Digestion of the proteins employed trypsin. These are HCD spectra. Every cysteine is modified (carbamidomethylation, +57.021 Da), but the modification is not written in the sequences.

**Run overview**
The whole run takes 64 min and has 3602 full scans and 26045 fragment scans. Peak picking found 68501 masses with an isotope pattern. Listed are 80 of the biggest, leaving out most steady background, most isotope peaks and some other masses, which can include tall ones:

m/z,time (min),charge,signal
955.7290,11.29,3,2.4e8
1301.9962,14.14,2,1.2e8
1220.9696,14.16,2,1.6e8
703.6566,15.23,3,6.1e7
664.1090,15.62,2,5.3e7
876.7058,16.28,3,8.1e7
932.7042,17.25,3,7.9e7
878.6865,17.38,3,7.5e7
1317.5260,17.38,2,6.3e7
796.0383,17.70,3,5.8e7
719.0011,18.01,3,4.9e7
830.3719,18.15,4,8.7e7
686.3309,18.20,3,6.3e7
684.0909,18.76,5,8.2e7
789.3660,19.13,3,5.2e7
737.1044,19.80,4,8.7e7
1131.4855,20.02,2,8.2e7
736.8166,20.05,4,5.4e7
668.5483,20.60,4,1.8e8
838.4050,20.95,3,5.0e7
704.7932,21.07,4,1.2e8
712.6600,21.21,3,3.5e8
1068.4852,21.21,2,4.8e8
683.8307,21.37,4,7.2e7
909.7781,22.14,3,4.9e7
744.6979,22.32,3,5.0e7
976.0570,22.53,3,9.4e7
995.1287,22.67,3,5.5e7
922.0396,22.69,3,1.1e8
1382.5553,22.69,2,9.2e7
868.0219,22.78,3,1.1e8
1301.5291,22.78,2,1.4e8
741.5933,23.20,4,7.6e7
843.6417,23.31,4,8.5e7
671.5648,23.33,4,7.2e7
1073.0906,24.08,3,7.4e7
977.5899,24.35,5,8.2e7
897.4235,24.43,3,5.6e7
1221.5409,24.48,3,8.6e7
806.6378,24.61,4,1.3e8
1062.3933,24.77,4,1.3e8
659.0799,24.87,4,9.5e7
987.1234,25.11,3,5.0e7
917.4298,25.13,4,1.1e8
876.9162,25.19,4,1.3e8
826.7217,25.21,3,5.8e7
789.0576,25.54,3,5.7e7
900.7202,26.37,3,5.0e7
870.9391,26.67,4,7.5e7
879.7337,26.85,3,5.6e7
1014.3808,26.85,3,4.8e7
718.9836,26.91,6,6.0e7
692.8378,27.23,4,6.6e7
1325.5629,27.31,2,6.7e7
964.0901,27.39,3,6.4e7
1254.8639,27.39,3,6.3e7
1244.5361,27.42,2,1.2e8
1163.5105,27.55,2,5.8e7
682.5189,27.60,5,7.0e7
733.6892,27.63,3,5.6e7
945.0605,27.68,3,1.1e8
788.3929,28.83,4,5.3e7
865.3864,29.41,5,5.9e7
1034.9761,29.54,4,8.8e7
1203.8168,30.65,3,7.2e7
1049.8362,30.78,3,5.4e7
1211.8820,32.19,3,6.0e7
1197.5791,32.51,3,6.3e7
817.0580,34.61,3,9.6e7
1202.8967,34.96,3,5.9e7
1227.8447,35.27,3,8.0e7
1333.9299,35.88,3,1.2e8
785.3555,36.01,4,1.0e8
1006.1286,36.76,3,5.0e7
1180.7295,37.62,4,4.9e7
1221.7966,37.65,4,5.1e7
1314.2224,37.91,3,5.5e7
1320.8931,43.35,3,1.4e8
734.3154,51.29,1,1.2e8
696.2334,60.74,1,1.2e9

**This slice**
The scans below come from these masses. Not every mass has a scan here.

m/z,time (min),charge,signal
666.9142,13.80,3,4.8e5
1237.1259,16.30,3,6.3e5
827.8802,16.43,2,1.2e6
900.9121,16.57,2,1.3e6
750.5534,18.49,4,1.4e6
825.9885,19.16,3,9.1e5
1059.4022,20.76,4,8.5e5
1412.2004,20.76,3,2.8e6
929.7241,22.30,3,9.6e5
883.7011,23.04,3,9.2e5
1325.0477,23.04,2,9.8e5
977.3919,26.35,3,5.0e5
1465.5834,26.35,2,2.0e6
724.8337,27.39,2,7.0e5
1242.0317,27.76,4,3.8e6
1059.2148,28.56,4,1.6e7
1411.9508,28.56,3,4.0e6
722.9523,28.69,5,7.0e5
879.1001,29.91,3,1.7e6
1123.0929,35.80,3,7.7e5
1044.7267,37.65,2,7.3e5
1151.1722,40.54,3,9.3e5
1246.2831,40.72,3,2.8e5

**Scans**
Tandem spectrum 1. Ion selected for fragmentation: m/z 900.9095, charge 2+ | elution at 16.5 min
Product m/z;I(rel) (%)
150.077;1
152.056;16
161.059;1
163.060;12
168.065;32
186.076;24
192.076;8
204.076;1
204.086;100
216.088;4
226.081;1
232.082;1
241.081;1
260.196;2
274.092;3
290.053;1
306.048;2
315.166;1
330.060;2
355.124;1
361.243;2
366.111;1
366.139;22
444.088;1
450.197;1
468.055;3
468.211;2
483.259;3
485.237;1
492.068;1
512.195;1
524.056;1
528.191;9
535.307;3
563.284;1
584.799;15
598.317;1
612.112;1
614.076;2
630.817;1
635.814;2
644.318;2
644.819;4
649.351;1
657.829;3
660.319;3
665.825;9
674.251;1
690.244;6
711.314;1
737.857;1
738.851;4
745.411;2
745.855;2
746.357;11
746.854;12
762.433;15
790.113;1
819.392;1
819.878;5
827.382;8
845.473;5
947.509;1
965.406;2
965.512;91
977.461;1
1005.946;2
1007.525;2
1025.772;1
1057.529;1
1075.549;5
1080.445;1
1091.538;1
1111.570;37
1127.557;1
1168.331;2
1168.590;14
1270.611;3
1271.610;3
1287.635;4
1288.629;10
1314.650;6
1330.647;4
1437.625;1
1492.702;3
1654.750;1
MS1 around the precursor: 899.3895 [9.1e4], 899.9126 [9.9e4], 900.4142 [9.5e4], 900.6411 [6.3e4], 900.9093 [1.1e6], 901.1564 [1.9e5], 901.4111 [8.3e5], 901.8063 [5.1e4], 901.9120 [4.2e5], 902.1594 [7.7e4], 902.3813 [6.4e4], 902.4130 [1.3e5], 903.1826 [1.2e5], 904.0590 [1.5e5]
Fragment assignments: 260.196 y(2); 361.243 y(3); 535.307 y(5); 649.351 y(6); 315.166 b(3); 485.237 b(5)-H2O; 598.317 b(6)-H2O; 168.065 oxonium HexNAc-2H2O; 186.076 oxonium HexNAc-H2O; 204.086 oxonium HexNAc; 366.139 oxonium HexHexNAc; 483.259 Y1++; 512.195 oxonium HexHexNAcFuc; 528.191 oxonium Hex2HexNAc; 584.799 Y2++; 657.829 Y2+Fuc++; 665.825 Y3++; 746.854 Y4++; 762.433 Y0; 965.512 Y1; 1111.570 Y1+Fuc; 1168.590 Y2; 1314.650 Y2+Fuc; 1330.647 Y3; 1492.702 Y4; 1654.750 Y5
Shortlist:
#1 LN[+1038.3751]SSTIK - 90%

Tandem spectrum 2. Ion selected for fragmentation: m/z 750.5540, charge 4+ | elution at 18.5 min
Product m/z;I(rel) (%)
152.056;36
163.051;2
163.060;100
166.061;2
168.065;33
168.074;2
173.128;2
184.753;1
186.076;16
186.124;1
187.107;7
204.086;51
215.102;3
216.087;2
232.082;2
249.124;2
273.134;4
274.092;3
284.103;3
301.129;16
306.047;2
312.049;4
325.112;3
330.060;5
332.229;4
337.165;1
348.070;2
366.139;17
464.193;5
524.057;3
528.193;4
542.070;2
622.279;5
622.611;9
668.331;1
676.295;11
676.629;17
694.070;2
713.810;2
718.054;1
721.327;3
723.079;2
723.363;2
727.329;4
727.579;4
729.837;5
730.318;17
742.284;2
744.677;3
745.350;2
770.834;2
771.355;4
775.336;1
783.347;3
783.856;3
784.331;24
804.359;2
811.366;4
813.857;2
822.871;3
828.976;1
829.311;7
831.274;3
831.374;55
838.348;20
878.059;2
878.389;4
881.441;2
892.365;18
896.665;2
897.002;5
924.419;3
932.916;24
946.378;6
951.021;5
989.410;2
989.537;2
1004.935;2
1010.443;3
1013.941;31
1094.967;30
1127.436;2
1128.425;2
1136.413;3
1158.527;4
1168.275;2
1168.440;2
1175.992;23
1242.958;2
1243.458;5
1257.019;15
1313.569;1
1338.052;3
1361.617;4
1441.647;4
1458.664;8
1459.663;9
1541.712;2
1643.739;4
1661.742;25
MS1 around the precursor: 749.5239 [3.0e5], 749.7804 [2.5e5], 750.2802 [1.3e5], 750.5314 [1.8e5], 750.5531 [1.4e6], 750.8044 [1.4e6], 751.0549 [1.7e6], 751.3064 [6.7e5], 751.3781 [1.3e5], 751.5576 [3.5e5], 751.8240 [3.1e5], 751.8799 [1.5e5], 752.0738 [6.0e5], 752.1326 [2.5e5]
Fragment assignments: 332.229 y(3); 723.363 y(6); 881.441 y(8); 1158.527 y(10); 301.129 b(2); 464.193 b(3); 1127.436 b(9); 273.134 a(2); 168.065 oxonium HexNAc-2H2O; 186.076 oxonium HexNAc-H2O; 204.086 oxonium HexNAc; 366.139 oxonium HexHexNAc; 528.193 oxonium Hex2HexNAc; 622.279 Y2+++; 676.295 Y3+++; 729.837 Y0++; 730.318 Y4+++; 784.331 Y5+++; 831.374 Y1++; 932.916 Y2++; 1013.941 Y3++; 1094.967 Y4++; 1175.992 Y5++; 1458.664 Y0; 1661.742 Y1; 186.124 internal GK; 249.124 internal TF; 622.611 Y2+++ iso1; 676.629 Y3+++ iso1; 1459.663 Y0 iso1
Shortlist:
#1 YHYN[+1540.5285]GTFEDGKK - 90%

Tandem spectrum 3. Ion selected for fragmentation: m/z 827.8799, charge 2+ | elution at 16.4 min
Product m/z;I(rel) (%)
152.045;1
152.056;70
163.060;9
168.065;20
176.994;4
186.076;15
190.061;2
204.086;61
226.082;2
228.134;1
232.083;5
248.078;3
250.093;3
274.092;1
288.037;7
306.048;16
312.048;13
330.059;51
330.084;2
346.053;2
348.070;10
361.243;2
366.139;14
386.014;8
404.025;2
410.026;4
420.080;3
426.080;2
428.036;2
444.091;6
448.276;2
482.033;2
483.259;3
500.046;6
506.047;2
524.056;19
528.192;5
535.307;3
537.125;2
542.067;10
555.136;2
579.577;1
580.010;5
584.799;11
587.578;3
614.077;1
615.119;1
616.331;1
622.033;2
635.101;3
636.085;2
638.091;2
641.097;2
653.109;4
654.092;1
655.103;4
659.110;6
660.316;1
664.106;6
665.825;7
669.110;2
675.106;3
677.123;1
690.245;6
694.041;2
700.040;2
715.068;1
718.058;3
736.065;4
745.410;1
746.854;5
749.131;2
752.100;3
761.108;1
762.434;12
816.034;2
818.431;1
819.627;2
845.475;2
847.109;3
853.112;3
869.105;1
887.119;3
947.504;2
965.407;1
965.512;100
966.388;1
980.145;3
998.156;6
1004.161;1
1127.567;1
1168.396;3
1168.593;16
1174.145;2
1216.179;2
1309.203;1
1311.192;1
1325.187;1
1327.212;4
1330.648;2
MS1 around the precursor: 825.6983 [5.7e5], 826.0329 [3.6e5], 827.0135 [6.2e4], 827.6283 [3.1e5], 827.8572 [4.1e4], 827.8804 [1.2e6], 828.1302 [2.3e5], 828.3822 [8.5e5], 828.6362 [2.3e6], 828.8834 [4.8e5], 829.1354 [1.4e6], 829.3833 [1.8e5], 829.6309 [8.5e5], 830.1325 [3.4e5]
Fragment assignments: 361.243 y(3); 448.276 y(4); 535.307 y(5); 228.134 b(2); 616.331 b(6); 168.065 oxonium HexNAc-2H2O; 186.076 oxonium HexNAc-H2O; 204.086 oxonium HexNAc; 366.139 oxonium HexHexNAc; 483.259 Y1++; 528.192 oxonium Hex2HexNAc; 584.799 Y2++; 665.825 Y3++; 746.854 Y4++; 762.434 Y0; 965.512 Y1; 1168.593 Y2; 1330.648 Y3
Shortlist:
#1 LN[+892.3172]SSTIK - 90%

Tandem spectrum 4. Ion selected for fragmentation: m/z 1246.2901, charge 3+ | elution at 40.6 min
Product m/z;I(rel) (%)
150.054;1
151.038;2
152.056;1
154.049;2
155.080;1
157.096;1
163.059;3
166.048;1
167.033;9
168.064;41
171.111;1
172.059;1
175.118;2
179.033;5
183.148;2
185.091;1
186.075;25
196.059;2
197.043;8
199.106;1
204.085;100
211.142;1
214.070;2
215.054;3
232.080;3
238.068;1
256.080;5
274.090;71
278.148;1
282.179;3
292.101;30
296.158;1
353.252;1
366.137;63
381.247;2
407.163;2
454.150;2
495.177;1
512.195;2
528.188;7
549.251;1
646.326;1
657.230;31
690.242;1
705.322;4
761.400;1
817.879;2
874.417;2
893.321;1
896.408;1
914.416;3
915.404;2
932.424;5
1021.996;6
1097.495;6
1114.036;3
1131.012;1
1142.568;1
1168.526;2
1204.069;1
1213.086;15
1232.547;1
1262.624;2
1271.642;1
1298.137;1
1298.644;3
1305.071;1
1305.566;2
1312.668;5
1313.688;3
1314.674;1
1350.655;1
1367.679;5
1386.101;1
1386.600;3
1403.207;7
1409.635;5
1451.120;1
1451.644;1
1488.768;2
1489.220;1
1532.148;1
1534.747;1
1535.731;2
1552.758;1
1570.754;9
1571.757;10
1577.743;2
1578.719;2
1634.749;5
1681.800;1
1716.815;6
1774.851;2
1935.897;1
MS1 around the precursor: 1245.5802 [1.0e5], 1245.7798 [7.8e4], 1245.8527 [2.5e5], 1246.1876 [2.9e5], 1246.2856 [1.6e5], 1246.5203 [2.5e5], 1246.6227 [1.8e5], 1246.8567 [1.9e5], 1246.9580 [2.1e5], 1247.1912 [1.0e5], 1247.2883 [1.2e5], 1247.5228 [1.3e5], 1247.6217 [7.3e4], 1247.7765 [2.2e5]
Fragment assignments: 175.118 y(1); 1097.495 y(10); 549.251 y(10)++; 1168.526 y(11); 1409.635 y(14); 705.322 y(14)++; 1634.749 y(17); 817.879 y(17)++; 874.417 y(18)++; 1021.996 y(21)++; 1114.036 y(23)++; 1213.086 y(25)++; 1262.624 y(26)++; 1298.137 y(27)++; 1403.207 y(29)++; 932.424 b(10); 1142.568 b(12); 1312.668 b(14); 914.416 b(10)-H2O; 915.404 b(10)-NH3; 1298.644 y(27)++ iso1
Shortlist:
#1 ENSGSSSIGIPIAVPTPSPPTIGPAPGSAPGSQYGTMTR - 90%

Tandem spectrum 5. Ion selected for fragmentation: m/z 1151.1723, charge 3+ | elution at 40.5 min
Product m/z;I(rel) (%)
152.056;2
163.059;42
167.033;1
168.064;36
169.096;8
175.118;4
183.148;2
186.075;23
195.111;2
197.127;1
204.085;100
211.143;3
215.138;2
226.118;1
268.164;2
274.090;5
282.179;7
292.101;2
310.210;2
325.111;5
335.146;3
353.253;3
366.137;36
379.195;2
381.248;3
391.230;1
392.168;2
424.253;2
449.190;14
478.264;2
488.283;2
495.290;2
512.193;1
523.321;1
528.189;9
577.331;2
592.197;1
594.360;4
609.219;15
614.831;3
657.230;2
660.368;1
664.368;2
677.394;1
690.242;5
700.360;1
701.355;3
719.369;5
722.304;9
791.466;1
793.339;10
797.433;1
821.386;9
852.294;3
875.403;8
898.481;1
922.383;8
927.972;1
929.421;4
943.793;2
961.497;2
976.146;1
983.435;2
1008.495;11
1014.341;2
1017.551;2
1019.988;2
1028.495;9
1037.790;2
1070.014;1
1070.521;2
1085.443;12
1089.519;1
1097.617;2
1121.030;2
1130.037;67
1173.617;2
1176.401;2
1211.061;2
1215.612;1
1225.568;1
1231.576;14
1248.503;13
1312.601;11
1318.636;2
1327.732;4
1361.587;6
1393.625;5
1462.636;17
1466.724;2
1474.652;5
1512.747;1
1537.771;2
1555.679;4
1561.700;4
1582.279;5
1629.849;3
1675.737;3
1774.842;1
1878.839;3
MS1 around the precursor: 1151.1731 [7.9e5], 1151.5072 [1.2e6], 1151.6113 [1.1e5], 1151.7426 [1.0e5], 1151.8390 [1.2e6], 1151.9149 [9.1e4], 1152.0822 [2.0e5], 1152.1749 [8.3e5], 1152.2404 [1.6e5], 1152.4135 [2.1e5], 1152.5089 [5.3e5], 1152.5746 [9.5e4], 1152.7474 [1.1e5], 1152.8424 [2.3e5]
Fragment assignments: none
Shortlist: unidentified

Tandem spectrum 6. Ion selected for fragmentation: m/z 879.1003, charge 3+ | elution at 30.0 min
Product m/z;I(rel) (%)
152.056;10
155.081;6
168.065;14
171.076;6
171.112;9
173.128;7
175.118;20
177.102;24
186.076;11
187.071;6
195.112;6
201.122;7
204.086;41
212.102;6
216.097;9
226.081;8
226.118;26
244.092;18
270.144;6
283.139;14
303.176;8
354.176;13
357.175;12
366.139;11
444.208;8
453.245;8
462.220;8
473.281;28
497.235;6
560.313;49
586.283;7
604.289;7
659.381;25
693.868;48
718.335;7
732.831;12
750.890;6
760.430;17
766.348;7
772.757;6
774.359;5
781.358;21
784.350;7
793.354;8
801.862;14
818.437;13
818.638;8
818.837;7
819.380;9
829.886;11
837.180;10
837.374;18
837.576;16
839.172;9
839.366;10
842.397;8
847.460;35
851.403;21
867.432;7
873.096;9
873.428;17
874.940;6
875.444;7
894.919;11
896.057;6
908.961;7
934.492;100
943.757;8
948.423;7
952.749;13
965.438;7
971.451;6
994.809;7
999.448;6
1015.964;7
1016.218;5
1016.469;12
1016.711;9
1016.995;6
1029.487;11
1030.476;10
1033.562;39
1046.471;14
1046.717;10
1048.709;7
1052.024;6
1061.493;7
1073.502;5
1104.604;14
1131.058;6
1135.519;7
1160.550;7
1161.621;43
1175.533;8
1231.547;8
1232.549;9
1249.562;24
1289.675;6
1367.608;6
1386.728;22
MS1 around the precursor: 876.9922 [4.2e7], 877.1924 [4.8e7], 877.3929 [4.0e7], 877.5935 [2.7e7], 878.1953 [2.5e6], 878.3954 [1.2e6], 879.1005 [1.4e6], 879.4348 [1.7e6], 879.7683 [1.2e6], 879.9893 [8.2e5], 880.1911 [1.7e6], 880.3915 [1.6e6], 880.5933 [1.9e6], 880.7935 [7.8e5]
Fragment assignments: 175.118 y(1); 303.176 y(2); 473.281 y(4); 560.313 y(5); 659.381 y(6); 760.430 y(7); 847.460 y(8); 934.492 y(9); 1033.562 y(10); 1104.604 y(11); 1161.621 y(12); 1289.675 y(13); 1386.728 y(14); 693.868 y(14)++; 750.890 y(15)++; 908.961 y(18)++; 1052.024 y(21)++; 1131.058 y(23)++; 462.220 b(5); 604.289 b(7); 718.335 b(8); 819.380 b(9); 1135.519 b(12); 1249.562 b(13); 244.092 b(3)-H2O; 357.175 b(4)-H2O; 444.208 b(5)-H2O; 586.283 b(7)-H2O; 1016.469 b(11)-H2O; 1231.547 b(13)-H2O; 873.096 prec-H2O+++; 873.428 prec-NH3+++; 171.112 internal AV; 173.128 internal SL-CO; 201.122 internal SL; 212.102 internal NP; 216.097 internal NT; 226.118 internal PQ; 283.139 internal PQG; 354.176 internal PQGA; 453.245 internal PQGAV; 1232.549 b(13)-H2O iso1
Shortlist:
#1 SSSLSAANTSQTNPQGAVSSTVSGLQR - 99%

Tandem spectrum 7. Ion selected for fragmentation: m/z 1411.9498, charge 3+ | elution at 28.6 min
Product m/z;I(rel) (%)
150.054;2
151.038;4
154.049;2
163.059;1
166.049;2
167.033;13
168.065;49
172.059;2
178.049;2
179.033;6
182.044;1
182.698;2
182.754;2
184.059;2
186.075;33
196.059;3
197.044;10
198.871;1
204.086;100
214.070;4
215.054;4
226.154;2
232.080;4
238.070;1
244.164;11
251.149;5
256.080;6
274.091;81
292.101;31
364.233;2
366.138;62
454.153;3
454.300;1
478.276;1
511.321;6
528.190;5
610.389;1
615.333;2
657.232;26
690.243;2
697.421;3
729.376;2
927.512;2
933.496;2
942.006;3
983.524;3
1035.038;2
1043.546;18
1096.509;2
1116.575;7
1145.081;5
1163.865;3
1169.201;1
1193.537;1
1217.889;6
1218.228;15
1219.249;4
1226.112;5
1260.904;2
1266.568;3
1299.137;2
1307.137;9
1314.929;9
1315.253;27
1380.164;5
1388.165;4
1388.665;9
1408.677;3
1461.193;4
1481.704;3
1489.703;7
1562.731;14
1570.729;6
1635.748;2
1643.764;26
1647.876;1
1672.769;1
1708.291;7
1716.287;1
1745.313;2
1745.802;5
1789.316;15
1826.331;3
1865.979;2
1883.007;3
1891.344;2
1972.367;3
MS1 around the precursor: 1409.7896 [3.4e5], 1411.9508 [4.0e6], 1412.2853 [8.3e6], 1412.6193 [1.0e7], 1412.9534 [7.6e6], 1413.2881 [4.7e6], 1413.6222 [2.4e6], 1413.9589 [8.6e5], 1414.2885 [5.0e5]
Fragment assignments: 244.164 y(2); 454.300 y(4); 511.321 y(5); 610.389 y(6); 697.421 y(7); 927.512 y(9); 251.149 b(2); 364.233 b(3); 478.276 b(4); 615.333 b(5); 729.376 b(6); 226.154 y(2)-H2O; 168.065 oxonium HexNAc-2H2O; 186.075 oxonium HexNAc-H2O; 204.086 oxonium HexNAc; 274.091 oxonium NeuAc-H2O; 292.101 oxonium NeuAc; 366.138 oxonium HexHexNAc; 528.190 oxonium Hex2HexNAc; 657.232 oxonium HexHexNAcNeuAc; 942.006 Y0++; 1043.546 Y1++; 1116.575 Y1+Fuc++; 1145.081 Y2++; 1226.112 Y3++; 1307.137 Y4++; 1388.165 Y5++; 1883.007 Y0; 1388.665 Y5++ iso1
Shortlist:
#1 LHINHNN[+2350.8304]LTESVGPLPK - 90%

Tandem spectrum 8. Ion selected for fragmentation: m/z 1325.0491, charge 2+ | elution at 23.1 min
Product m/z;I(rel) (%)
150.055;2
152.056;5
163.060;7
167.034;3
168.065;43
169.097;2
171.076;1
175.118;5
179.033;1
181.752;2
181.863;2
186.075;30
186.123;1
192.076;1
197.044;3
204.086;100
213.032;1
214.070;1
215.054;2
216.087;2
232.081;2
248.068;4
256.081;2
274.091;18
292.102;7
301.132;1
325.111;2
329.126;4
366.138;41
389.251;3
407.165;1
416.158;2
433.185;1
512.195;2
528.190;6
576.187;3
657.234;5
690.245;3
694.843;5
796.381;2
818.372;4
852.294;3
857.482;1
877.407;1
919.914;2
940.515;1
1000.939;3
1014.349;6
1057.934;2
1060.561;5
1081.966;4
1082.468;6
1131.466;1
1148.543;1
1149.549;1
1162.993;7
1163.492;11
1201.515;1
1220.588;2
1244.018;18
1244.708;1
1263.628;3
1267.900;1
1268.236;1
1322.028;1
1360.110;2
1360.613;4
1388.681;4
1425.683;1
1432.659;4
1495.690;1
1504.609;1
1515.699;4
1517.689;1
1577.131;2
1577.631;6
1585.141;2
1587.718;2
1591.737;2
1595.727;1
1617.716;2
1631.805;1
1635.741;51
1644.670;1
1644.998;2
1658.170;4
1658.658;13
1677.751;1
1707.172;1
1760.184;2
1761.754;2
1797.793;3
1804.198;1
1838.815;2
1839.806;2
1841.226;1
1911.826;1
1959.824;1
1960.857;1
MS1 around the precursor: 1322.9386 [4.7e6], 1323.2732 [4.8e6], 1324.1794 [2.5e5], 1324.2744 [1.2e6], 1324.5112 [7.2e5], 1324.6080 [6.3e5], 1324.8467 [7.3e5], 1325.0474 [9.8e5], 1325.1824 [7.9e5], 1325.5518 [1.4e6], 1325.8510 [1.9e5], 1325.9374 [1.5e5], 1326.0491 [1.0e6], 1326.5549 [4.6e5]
Fragment assignments: 175.118 y(1); 389.251 y(3); 857.482 y(8); 248.068 b(2); 416.158 b(4); 576.187 b(5); 168.065 oxonium HexNAc-2H2O; 186.075 oxonium HexNAc-H2O; 204.086 oxonium HexNAc; 366.138 oxonium HexHexNAc; 528.190 oxonium Hex2HexNAc; 818.372 Y1++; 919.914 Y2++; 1000.939 Y3++; 1081.966 Y4++; 1162.993 Y5++; 1432.659 Y0; 1635.741 Y1; 1838.815 Y2; 169.097 internal PA; 329.126 internal CPA; 1082.468 Y4++ iso1; 1163.492 Y5++ iso1; 1839.806 Y2 iso1
Shortlist:
#1 SCPACPGSNITIR with an N-glycan of about 1216 Da, composition not settled - 90%

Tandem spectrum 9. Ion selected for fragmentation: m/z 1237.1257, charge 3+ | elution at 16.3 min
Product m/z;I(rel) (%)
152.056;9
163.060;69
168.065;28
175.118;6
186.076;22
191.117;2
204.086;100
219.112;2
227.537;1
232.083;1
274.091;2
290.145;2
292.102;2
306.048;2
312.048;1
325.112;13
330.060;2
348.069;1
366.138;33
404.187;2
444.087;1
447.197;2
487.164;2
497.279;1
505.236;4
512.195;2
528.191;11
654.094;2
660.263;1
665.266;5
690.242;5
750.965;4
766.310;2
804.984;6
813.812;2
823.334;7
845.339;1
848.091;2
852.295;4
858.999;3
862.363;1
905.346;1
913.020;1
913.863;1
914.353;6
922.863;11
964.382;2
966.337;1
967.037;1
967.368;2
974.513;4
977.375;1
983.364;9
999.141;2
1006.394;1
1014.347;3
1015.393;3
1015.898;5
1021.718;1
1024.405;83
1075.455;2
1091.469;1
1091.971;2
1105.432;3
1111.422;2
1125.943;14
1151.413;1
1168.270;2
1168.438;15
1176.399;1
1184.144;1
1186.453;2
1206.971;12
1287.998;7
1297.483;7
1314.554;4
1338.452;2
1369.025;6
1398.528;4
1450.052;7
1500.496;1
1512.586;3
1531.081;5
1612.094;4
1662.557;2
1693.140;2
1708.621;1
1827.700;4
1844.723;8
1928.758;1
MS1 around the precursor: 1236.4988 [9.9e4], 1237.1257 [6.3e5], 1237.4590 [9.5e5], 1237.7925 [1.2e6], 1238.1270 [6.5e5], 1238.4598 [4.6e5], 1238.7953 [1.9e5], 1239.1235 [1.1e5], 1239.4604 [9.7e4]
Fragment assignments: 175.118 y(1); 290.145 y(2); 404.187 y(3); 505.236 y(4); 665.266 y(5); 766.310 y(6); 823.334 y(7); 983.364 y(8); 1111.422 y(9); 1168.438 y(10); 1297.483 y(11); 1398.528 y(12); 1512.586 y(13); 813.812 y(14)++; 219.112 b(2); 447.197 b(4); 862.363 b(8); 966.337 y(8)-NH3; 1151.413 y(10)-NH3; 660.263 b(6)-NH3; 845.339 b(8)-NH3; 191.117 a(2); 168.065 oxonium HexNAc-2H2O; 186.076 oxonium HexNAc-H2O; 204.086 oxonium HexNAc; 366.138 oxonium HexHexNAc; 528.191 oxonium Hex2HexNAc; 750.965 Y2+++; 804.984 Y3+++; 858.999 Y4+++; 913.020 Y5+++; 922.863 Y0++; 1024.405 Y1++; 1125.943 Y2++; 1206.971 Y3++; 1287.998 Y4++; 1369.025 Y5++; 1844.723 Y0
Shortlist:
#1 FANNTEGQCGTCTNDR, glycosylated (about 1865 Da of glycan, composition uncertain) - 90%

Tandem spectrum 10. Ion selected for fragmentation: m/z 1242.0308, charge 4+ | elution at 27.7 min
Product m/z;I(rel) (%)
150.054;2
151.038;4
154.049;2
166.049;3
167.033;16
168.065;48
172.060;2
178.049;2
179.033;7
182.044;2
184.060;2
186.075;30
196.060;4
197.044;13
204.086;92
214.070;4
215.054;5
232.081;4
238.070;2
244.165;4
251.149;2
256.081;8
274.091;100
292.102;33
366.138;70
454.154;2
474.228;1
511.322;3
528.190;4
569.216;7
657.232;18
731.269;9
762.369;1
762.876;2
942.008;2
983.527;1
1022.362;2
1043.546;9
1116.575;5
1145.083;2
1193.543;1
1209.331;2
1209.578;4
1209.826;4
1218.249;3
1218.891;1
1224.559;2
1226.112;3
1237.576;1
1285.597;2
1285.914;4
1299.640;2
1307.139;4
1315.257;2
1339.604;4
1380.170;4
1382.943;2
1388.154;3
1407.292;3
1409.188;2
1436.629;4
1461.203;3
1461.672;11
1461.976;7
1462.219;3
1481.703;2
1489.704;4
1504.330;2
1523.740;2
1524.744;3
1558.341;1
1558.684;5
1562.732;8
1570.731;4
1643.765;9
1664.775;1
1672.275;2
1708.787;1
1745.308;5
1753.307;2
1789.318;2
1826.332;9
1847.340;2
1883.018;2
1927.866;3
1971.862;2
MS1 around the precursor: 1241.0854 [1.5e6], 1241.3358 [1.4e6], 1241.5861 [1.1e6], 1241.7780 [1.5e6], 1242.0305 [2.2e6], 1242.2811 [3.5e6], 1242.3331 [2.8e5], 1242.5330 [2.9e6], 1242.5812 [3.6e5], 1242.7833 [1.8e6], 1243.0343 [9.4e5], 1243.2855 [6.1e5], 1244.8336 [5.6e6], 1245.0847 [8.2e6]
Fragment assignments: none
Shortlist: unidentified

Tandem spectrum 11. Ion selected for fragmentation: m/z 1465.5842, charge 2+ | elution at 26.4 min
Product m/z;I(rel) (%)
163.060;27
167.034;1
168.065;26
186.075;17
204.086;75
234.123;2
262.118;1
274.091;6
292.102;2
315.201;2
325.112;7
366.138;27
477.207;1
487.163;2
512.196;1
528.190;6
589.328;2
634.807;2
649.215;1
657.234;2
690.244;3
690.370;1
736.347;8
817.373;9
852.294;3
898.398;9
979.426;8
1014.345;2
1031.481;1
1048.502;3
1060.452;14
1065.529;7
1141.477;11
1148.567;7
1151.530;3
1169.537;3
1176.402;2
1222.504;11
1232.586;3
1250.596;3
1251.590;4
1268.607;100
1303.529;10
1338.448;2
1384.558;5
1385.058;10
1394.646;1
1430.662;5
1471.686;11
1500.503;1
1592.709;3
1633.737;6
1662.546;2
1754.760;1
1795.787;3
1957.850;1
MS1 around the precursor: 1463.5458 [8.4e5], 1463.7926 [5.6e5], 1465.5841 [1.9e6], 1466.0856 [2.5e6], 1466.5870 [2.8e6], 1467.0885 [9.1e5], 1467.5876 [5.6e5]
Fragment assignments: 589.328 y(5); 690.370 y(6); 168.065 oxonium HexNAc-2H2O; 186.075 oxonium HexNAc-H2O; 204.086 oxonium HexNAc; 366.138 oxonium HexHexNAc; 512.196 oxonium HexHexNAcFuc; 528.190 oxonium Hex2HexNAc; 817.373 Y2+Fuc++; 1430.662 Y1+Fuc; 1633.737 Y2+Fuc
Shortlist:
#1 NYNTSIDVR, glycosylated (about 1849 Da of glycan, composition uncertain) - 90%

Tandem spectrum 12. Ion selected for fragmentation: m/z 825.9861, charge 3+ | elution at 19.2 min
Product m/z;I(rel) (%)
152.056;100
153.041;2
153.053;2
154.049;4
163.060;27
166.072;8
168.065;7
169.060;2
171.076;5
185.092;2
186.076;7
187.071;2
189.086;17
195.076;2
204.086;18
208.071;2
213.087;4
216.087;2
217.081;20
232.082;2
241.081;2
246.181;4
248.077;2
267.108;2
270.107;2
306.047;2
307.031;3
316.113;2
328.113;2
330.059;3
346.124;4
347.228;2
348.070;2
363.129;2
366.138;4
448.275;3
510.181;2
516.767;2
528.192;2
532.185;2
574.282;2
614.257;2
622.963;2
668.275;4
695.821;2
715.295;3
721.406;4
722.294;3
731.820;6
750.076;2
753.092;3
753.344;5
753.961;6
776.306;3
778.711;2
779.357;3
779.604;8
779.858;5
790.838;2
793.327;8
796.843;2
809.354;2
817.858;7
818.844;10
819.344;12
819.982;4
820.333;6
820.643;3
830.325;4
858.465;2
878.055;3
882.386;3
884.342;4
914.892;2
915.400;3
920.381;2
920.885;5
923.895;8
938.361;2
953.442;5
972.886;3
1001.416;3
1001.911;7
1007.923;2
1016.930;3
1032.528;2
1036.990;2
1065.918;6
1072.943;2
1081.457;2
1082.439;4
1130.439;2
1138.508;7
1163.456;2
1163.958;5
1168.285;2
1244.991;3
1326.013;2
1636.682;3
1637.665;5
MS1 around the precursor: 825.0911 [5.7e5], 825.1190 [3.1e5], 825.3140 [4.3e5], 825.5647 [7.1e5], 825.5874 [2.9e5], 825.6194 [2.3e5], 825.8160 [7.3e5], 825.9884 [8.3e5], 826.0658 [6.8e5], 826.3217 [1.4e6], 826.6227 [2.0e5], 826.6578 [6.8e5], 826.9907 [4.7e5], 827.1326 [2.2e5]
Fragment assignments: 246.181 y(2); 347.228 y(3); 448.275 y(4); 721.406 y(7); 858.465 y(8); 1032.528 y(10); 516.767 y(10)++; 574.282 y(11)++; 695.821 y(13)++; 753.344 y(14)++; 817.858 y(15)++; 882.386 y(16)++; 972.886 y(17)++; 1065.918 y(19)++; 1130.439 y(20)++; 753.961 y(20)+++; 217.081 b(2); 346.124 b(3); 532.185 b(5); 923.895 y(17)-H3PO4++; 1016.930 y(19)-H3PO4++; 1081.457 y(20)-H3PO4++; 328.113 b(3)-H2O; 189.086 a(2); 793.327 prec-H3PO4+++; 819.982 prec-H2O+++; 316.113 internal EEG
Shortlist:
#1 SEEGET[+79.9663]EEDDQDSSHSSVTTVK - 99%

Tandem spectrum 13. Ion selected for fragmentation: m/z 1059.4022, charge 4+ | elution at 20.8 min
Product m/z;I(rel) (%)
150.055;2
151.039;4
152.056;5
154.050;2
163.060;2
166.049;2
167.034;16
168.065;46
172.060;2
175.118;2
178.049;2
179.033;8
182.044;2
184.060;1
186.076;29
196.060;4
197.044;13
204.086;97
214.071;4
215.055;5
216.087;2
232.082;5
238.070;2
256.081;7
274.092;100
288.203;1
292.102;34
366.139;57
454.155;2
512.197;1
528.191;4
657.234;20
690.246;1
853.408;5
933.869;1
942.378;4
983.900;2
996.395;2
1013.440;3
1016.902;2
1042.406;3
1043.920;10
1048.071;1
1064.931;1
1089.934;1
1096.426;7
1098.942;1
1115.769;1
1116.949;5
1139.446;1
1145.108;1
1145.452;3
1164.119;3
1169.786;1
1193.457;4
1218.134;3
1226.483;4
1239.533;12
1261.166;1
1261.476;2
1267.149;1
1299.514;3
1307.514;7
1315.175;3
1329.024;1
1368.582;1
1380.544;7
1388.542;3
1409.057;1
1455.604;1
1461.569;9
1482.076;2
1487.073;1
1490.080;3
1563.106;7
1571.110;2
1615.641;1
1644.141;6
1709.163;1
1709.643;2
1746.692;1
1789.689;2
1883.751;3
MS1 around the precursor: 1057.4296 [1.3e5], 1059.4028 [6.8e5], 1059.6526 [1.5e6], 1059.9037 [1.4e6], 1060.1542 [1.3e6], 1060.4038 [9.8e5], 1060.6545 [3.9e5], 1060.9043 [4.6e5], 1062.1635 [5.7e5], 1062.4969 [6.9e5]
Fragment assignments: 175.118 y(1); 288.203 y(2); 853.408 y(7); 1013.440 y(8); 1239.533 y(10); 1368.582 y(11); 1455.604 y(12); 1615.641 y(13); 1709.643 b(15); 168.065 oxonium HexNAc-2H2O; 186.076 oxonium HexNAc-H2O; 204.086 oxonium HexNAc; 274.092 oxonium NeuAc-H2O; 292.102 oxonium NeuAc; 366.139 oxonium HexHexNAc; 512.197 oxonium HexHexNAcFuc; 528.191 oxonium Hex2HexNAc; 657.234 oxonium HexHexNAcNeuAc; 942.378 Y0++; 1043.920 Y1++; 1116.949 Y1+Fuc++; 1145.452 Y2++; 1226.483 Y3++; 1307.514 Y4++; 1388.542 Y5++; 1883.751 Y0
Shortlist:
#1 GPN[+2350.8304]CSEPECPGNCHLR - 90%

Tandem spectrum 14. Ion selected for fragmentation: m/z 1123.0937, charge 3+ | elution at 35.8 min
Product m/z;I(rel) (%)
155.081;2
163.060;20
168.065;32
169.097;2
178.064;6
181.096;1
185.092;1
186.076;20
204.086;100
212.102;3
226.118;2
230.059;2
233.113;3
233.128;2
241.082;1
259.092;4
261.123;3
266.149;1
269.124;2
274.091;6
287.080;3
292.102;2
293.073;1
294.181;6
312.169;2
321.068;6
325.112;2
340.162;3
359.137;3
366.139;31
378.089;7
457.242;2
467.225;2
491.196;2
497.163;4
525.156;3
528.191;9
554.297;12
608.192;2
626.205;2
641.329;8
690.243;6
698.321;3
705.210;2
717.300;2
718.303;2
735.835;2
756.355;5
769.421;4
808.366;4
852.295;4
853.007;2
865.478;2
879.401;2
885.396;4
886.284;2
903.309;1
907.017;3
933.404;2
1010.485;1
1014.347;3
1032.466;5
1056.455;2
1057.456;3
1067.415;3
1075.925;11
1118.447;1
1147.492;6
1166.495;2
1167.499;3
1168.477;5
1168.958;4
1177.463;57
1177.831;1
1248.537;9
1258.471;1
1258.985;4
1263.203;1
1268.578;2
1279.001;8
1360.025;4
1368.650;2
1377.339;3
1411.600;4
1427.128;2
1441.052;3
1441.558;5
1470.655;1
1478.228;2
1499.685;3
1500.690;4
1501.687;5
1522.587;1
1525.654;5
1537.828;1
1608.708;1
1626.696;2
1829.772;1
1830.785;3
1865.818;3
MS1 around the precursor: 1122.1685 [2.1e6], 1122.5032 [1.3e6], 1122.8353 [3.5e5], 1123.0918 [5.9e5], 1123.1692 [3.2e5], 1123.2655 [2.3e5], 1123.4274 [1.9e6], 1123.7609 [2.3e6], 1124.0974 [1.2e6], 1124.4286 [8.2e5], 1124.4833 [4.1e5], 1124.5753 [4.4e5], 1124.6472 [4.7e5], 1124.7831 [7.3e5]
Fragment assignments: 294.181 y(2); 457.242 y(3); 554.297 y(4); 641.329 y(5); 756.355 y(6); 885.396 y(7); 1032.466 y(8); 1147.492 y(9); 1248.537 y(10); 1411.600 y(11); 1525.654 y(12); 1626.696 y(13); 1830.785 y(15); 321.068 b(2); 378.089 b(3); 525.156 b(4); 626.205 b(5); 903.309 b(7); 608.192 b(5)-H2O; 886.284 b(7)-NH3; 293.073 a(2); 497.163 a(4); 168.065 oxonium HexNAc-2H2O; 186.076 oxonium HexNAc-H2O; 204.086 oxonium HexNAc; 366.139 oxonium HexHexNAc; 528.191 oxonium Hex2HexNAc; 853.007 Y2+++; 907.017 Y3+++; 1075.925 Y0++; 1177.463 Y1++; 1279.001 Y2++; 1360.025 Y3++; 1441.052 Y4++; 185.092 internal SP; 233.128 internal PY-CO; 261.123 internal PY; 1441.558 Y4++ iso1
Shortlist:
#1 CCGFTNYTDFEDSPYFK with an N-glycan of about 1216 Da, composition not settled - 90%

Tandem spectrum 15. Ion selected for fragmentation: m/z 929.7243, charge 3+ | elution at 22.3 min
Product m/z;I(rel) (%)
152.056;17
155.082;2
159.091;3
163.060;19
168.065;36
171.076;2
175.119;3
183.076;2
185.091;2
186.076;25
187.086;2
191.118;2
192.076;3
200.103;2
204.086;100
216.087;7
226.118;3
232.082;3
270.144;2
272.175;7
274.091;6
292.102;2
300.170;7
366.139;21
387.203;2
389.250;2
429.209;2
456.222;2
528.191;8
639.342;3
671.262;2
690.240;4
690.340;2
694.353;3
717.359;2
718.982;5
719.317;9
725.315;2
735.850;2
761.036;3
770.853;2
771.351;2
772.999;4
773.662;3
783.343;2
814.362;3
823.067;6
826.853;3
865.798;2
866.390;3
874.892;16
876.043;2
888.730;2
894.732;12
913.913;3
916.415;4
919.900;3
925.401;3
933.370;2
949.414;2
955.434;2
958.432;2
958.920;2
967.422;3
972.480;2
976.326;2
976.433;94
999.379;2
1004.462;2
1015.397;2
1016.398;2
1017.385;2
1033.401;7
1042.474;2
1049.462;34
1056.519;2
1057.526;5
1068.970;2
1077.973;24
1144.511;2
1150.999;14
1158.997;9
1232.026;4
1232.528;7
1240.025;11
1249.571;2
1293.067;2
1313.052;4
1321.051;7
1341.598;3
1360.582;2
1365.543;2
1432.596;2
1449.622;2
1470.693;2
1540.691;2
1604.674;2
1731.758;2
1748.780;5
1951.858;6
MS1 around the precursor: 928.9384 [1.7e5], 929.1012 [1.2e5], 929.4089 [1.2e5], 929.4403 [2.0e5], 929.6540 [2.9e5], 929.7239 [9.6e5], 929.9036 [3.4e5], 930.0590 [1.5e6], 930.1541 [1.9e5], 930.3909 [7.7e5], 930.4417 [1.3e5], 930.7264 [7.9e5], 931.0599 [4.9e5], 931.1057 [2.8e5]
Fragment assignments: 933.370 y(7); 1449.622 y(12); 725.315 y(12)++; 300.170 b(2); 387.203 b(3); 1360.582 b(11); 1016.398 y(8)-H2O; 1017.385 y(8)-NH3; 1432.596 y(12)-NH3; 456.222 b(4)-H2O; 272.175 a(2); 168.065 oxonium HexNAc-2H2O; 186.076 oxonium HexNAc-H2O; 204.086 oxonium HexNAc; 366.139 oxonium HexHexNAc; 528.191 oxonium Hex2HexNAc; 718.982 Y2+++; 772.999 Y3+++; 874.892 Y0++; 976.433 Y1++; 1049.462 Y1+Fuc++; 1077.973 Y2++; 1150.999 Y2+Fuc++; 1158.997 Y3++; 1240.025 Y4++; 1321.051 Y5++; 1748.780 Y0; 1951.858 Y1; 159.091 imm W; 719.317 Y2+++ iso1
Shortlist:
#1 LWSSLQTHCCSQNK with an N-glycan of about 1038 Da, composition not settled - 90%

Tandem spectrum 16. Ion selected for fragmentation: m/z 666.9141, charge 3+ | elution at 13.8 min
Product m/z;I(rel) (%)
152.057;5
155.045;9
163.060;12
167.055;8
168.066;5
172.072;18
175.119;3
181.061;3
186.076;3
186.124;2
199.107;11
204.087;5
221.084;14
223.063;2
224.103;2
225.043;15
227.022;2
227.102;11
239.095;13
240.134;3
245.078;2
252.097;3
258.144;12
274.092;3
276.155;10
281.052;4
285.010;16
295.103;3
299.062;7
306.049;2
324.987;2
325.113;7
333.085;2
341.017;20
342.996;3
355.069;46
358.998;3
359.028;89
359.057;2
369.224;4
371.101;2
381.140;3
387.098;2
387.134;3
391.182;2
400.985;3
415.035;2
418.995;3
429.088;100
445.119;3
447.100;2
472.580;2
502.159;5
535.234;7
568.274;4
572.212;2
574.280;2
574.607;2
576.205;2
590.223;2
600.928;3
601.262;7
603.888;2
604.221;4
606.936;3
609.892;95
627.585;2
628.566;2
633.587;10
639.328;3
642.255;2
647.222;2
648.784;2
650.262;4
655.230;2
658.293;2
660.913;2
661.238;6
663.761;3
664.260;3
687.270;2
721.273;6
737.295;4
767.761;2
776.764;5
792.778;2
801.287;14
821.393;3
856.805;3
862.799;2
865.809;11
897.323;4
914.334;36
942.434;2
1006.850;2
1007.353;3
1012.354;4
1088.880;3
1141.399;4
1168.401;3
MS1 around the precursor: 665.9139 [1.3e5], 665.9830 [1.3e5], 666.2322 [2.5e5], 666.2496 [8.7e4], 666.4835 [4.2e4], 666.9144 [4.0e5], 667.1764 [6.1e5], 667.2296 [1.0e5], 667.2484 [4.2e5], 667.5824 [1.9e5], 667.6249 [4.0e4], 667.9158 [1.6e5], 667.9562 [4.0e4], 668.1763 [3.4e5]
Fragment assignments: 276.155 y(2); 391.182 y(3); 535.234 y(5); 650.262 y(6); 737.295 y(7); 897.323 y(8); 1012.354 y(9); 1141.399 y(10); 663.761 y(12)++; 721.273 y(13)++; 801.287 y(14)++; 865.809 y(15)++; 914.334 y(16)++; 609.892 y(16)+++; 172.072 b(2); 258.144 y(2)-H2O; 792.778 y(14)-NH3++; 856.805 y(15)-H2O++; 155.045 b(2)-NH3; 252.097 b(3)-NH3; 381.140 b(4)-NH3; 660.913 prec-H2O+++; 661.238 prec-NH3+++; 333.085 internal CDG; 387.134 internal PEC; 502.159 internal PECD; 664.260 y(12)++ iso1
Shortlist:
#1 GNPECDGKEDCSDGSDEK - 99%

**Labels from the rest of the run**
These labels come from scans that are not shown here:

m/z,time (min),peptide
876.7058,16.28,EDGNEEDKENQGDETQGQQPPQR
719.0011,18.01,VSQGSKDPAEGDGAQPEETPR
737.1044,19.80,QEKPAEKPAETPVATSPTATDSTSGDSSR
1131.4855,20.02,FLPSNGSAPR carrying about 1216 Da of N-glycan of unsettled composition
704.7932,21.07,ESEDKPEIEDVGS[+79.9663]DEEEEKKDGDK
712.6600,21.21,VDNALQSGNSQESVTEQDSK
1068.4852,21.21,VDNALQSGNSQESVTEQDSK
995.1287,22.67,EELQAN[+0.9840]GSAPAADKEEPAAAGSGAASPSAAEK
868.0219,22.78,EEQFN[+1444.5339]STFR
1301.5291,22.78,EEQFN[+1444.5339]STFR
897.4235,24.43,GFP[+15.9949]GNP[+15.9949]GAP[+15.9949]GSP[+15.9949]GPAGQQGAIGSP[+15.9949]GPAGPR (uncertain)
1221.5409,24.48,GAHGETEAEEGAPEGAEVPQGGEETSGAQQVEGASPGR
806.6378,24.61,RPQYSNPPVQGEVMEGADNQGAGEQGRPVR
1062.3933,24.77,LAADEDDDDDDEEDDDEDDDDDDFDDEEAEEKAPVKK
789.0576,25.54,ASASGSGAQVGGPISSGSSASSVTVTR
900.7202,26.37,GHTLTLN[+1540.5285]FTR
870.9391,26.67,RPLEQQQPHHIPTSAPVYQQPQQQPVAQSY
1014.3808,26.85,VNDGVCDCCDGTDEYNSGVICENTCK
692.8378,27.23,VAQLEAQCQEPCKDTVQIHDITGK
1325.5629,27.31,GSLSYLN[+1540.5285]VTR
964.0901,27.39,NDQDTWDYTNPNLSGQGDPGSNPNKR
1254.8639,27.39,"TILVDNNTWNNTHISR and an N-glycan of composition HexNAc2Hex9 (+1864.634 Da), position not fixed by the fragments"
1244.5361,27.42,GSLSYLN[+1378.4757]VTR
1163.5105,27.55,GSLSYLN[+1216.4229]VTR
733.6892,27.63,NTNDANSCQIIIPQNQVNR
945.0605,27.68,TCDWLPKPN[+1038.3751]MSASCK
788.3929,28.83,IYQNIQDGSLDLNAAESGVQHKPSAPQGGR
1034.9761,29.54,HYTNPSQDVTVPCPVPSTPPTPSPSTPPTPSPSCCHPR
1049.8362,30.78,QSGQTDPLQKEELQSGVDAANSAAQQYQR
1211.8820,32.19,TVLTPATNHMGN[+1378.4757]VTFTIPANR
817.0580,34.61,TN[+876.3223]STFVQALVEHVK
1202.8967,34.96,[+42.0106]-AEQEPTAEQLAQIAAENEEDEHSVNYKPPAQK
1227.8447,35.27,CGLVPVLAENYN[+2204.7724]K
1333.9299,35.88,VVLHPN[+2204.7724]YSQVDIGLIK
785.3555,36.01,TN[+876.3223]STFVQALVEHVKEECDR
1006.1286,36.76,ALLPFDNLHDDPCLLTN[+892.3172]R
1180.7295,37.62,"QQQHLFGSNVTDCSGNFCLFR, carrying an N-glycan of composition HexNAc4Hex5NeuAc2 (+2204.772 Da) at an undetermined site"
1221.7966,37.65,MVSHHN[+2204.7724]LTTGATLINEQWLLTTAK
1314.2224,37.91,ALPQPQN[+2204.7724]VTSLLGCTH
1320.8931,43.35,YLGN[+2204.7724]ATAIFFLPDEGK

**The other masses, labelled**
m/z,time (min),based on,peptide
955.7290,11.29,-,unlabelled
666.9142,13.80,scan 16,GNPECDGKEDCSDGSDEK
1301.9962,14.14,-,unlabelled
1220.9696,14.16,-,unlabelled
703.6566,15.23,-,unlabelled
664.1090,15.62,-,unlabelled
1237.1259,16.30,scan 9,"FANNTEGQCGTCTNDR with an N-glycan of about 1865 Da, composition not settled"
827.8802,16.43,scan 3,LN[+892.3172]SSTIK
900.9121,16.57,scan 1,LN[+1038.3751]SSTIK
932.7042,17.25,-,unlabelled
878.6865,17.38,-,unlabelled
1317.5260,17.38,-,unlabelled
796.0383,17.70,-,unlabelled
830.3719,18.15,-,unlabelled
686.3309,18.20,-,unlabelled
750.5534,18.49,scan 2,YHYN[+1540.5285]GTFEDGKK
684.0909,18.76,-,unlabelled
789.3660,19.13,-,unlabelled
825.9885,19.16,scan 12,SEEGET[+79.9663]EEDDQDSSHSSVTTVK
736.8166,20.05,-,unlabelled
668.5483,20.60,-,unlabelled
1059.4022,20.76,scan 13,GPN[+2350.8304]CSEPECPGNCHLR
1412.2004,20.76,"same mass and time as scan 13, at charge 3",GPN[+2350.8304]CSEPECPGNCHLR
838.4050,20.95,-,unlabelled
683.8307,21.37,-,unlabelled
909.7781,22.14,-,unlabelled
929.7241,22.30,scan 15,LWSSLQTHCCSQNK carrying about 1038 Da of N-glycan of unsettled composition
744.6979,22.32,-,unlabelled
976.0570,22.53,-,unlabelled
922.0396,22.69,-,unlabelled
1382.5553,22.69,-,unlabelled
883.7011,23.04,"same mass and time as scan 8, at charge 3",SCPACPGSNITIR carrying about 1216 Da of N-glycan of unsettled composition
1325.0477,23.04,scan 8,SCPACPGSNITIR carrying about 1216 Da of N-glycan of unsettled composition
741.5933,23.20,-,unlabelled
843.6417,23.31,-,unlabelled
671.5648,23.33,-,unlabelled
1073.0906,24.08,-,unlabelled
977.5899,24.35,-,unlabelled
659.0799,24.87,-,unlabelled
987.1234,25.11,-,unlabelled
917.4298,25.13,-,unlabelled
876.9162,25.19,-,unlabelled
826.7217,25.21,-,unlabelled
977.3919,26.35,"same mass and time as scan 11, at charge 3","NYNTSIDVR with an N-glycan of about 1849 Da, composition not settled"
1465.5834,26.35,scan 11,NYNTSIDVR plus an N-glycan near 1849 Da; its composition is open
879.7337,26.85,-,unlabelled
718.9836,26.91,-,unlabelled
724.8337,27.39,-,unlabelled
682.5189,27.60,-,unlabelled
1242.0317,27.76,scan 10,unlabelled
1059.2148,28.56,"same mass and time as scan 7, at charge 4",LHINHNN[+2350.8304]LTESVGPLPK
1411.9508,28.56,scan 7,LHINHNN[+2350.8304]LTESVGPLPK
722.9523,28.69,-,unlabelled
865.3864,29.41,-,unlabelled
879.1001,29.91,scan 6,SSSLSAANTSQTNPQGAVSSTVSGLQR
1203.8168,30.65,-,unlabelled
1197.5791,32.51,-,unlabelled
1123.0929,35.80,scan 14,CCGFTNYTDFEDSPYFK carrying about 1216 Da of N-glycan of unsettled composition
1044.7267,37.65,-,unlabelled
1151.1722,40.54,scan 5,unlabelled
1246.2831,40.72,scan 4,ENSGSSSIGIPIAVPTPSPPTIGPAPGSAPGSQYGTMTR
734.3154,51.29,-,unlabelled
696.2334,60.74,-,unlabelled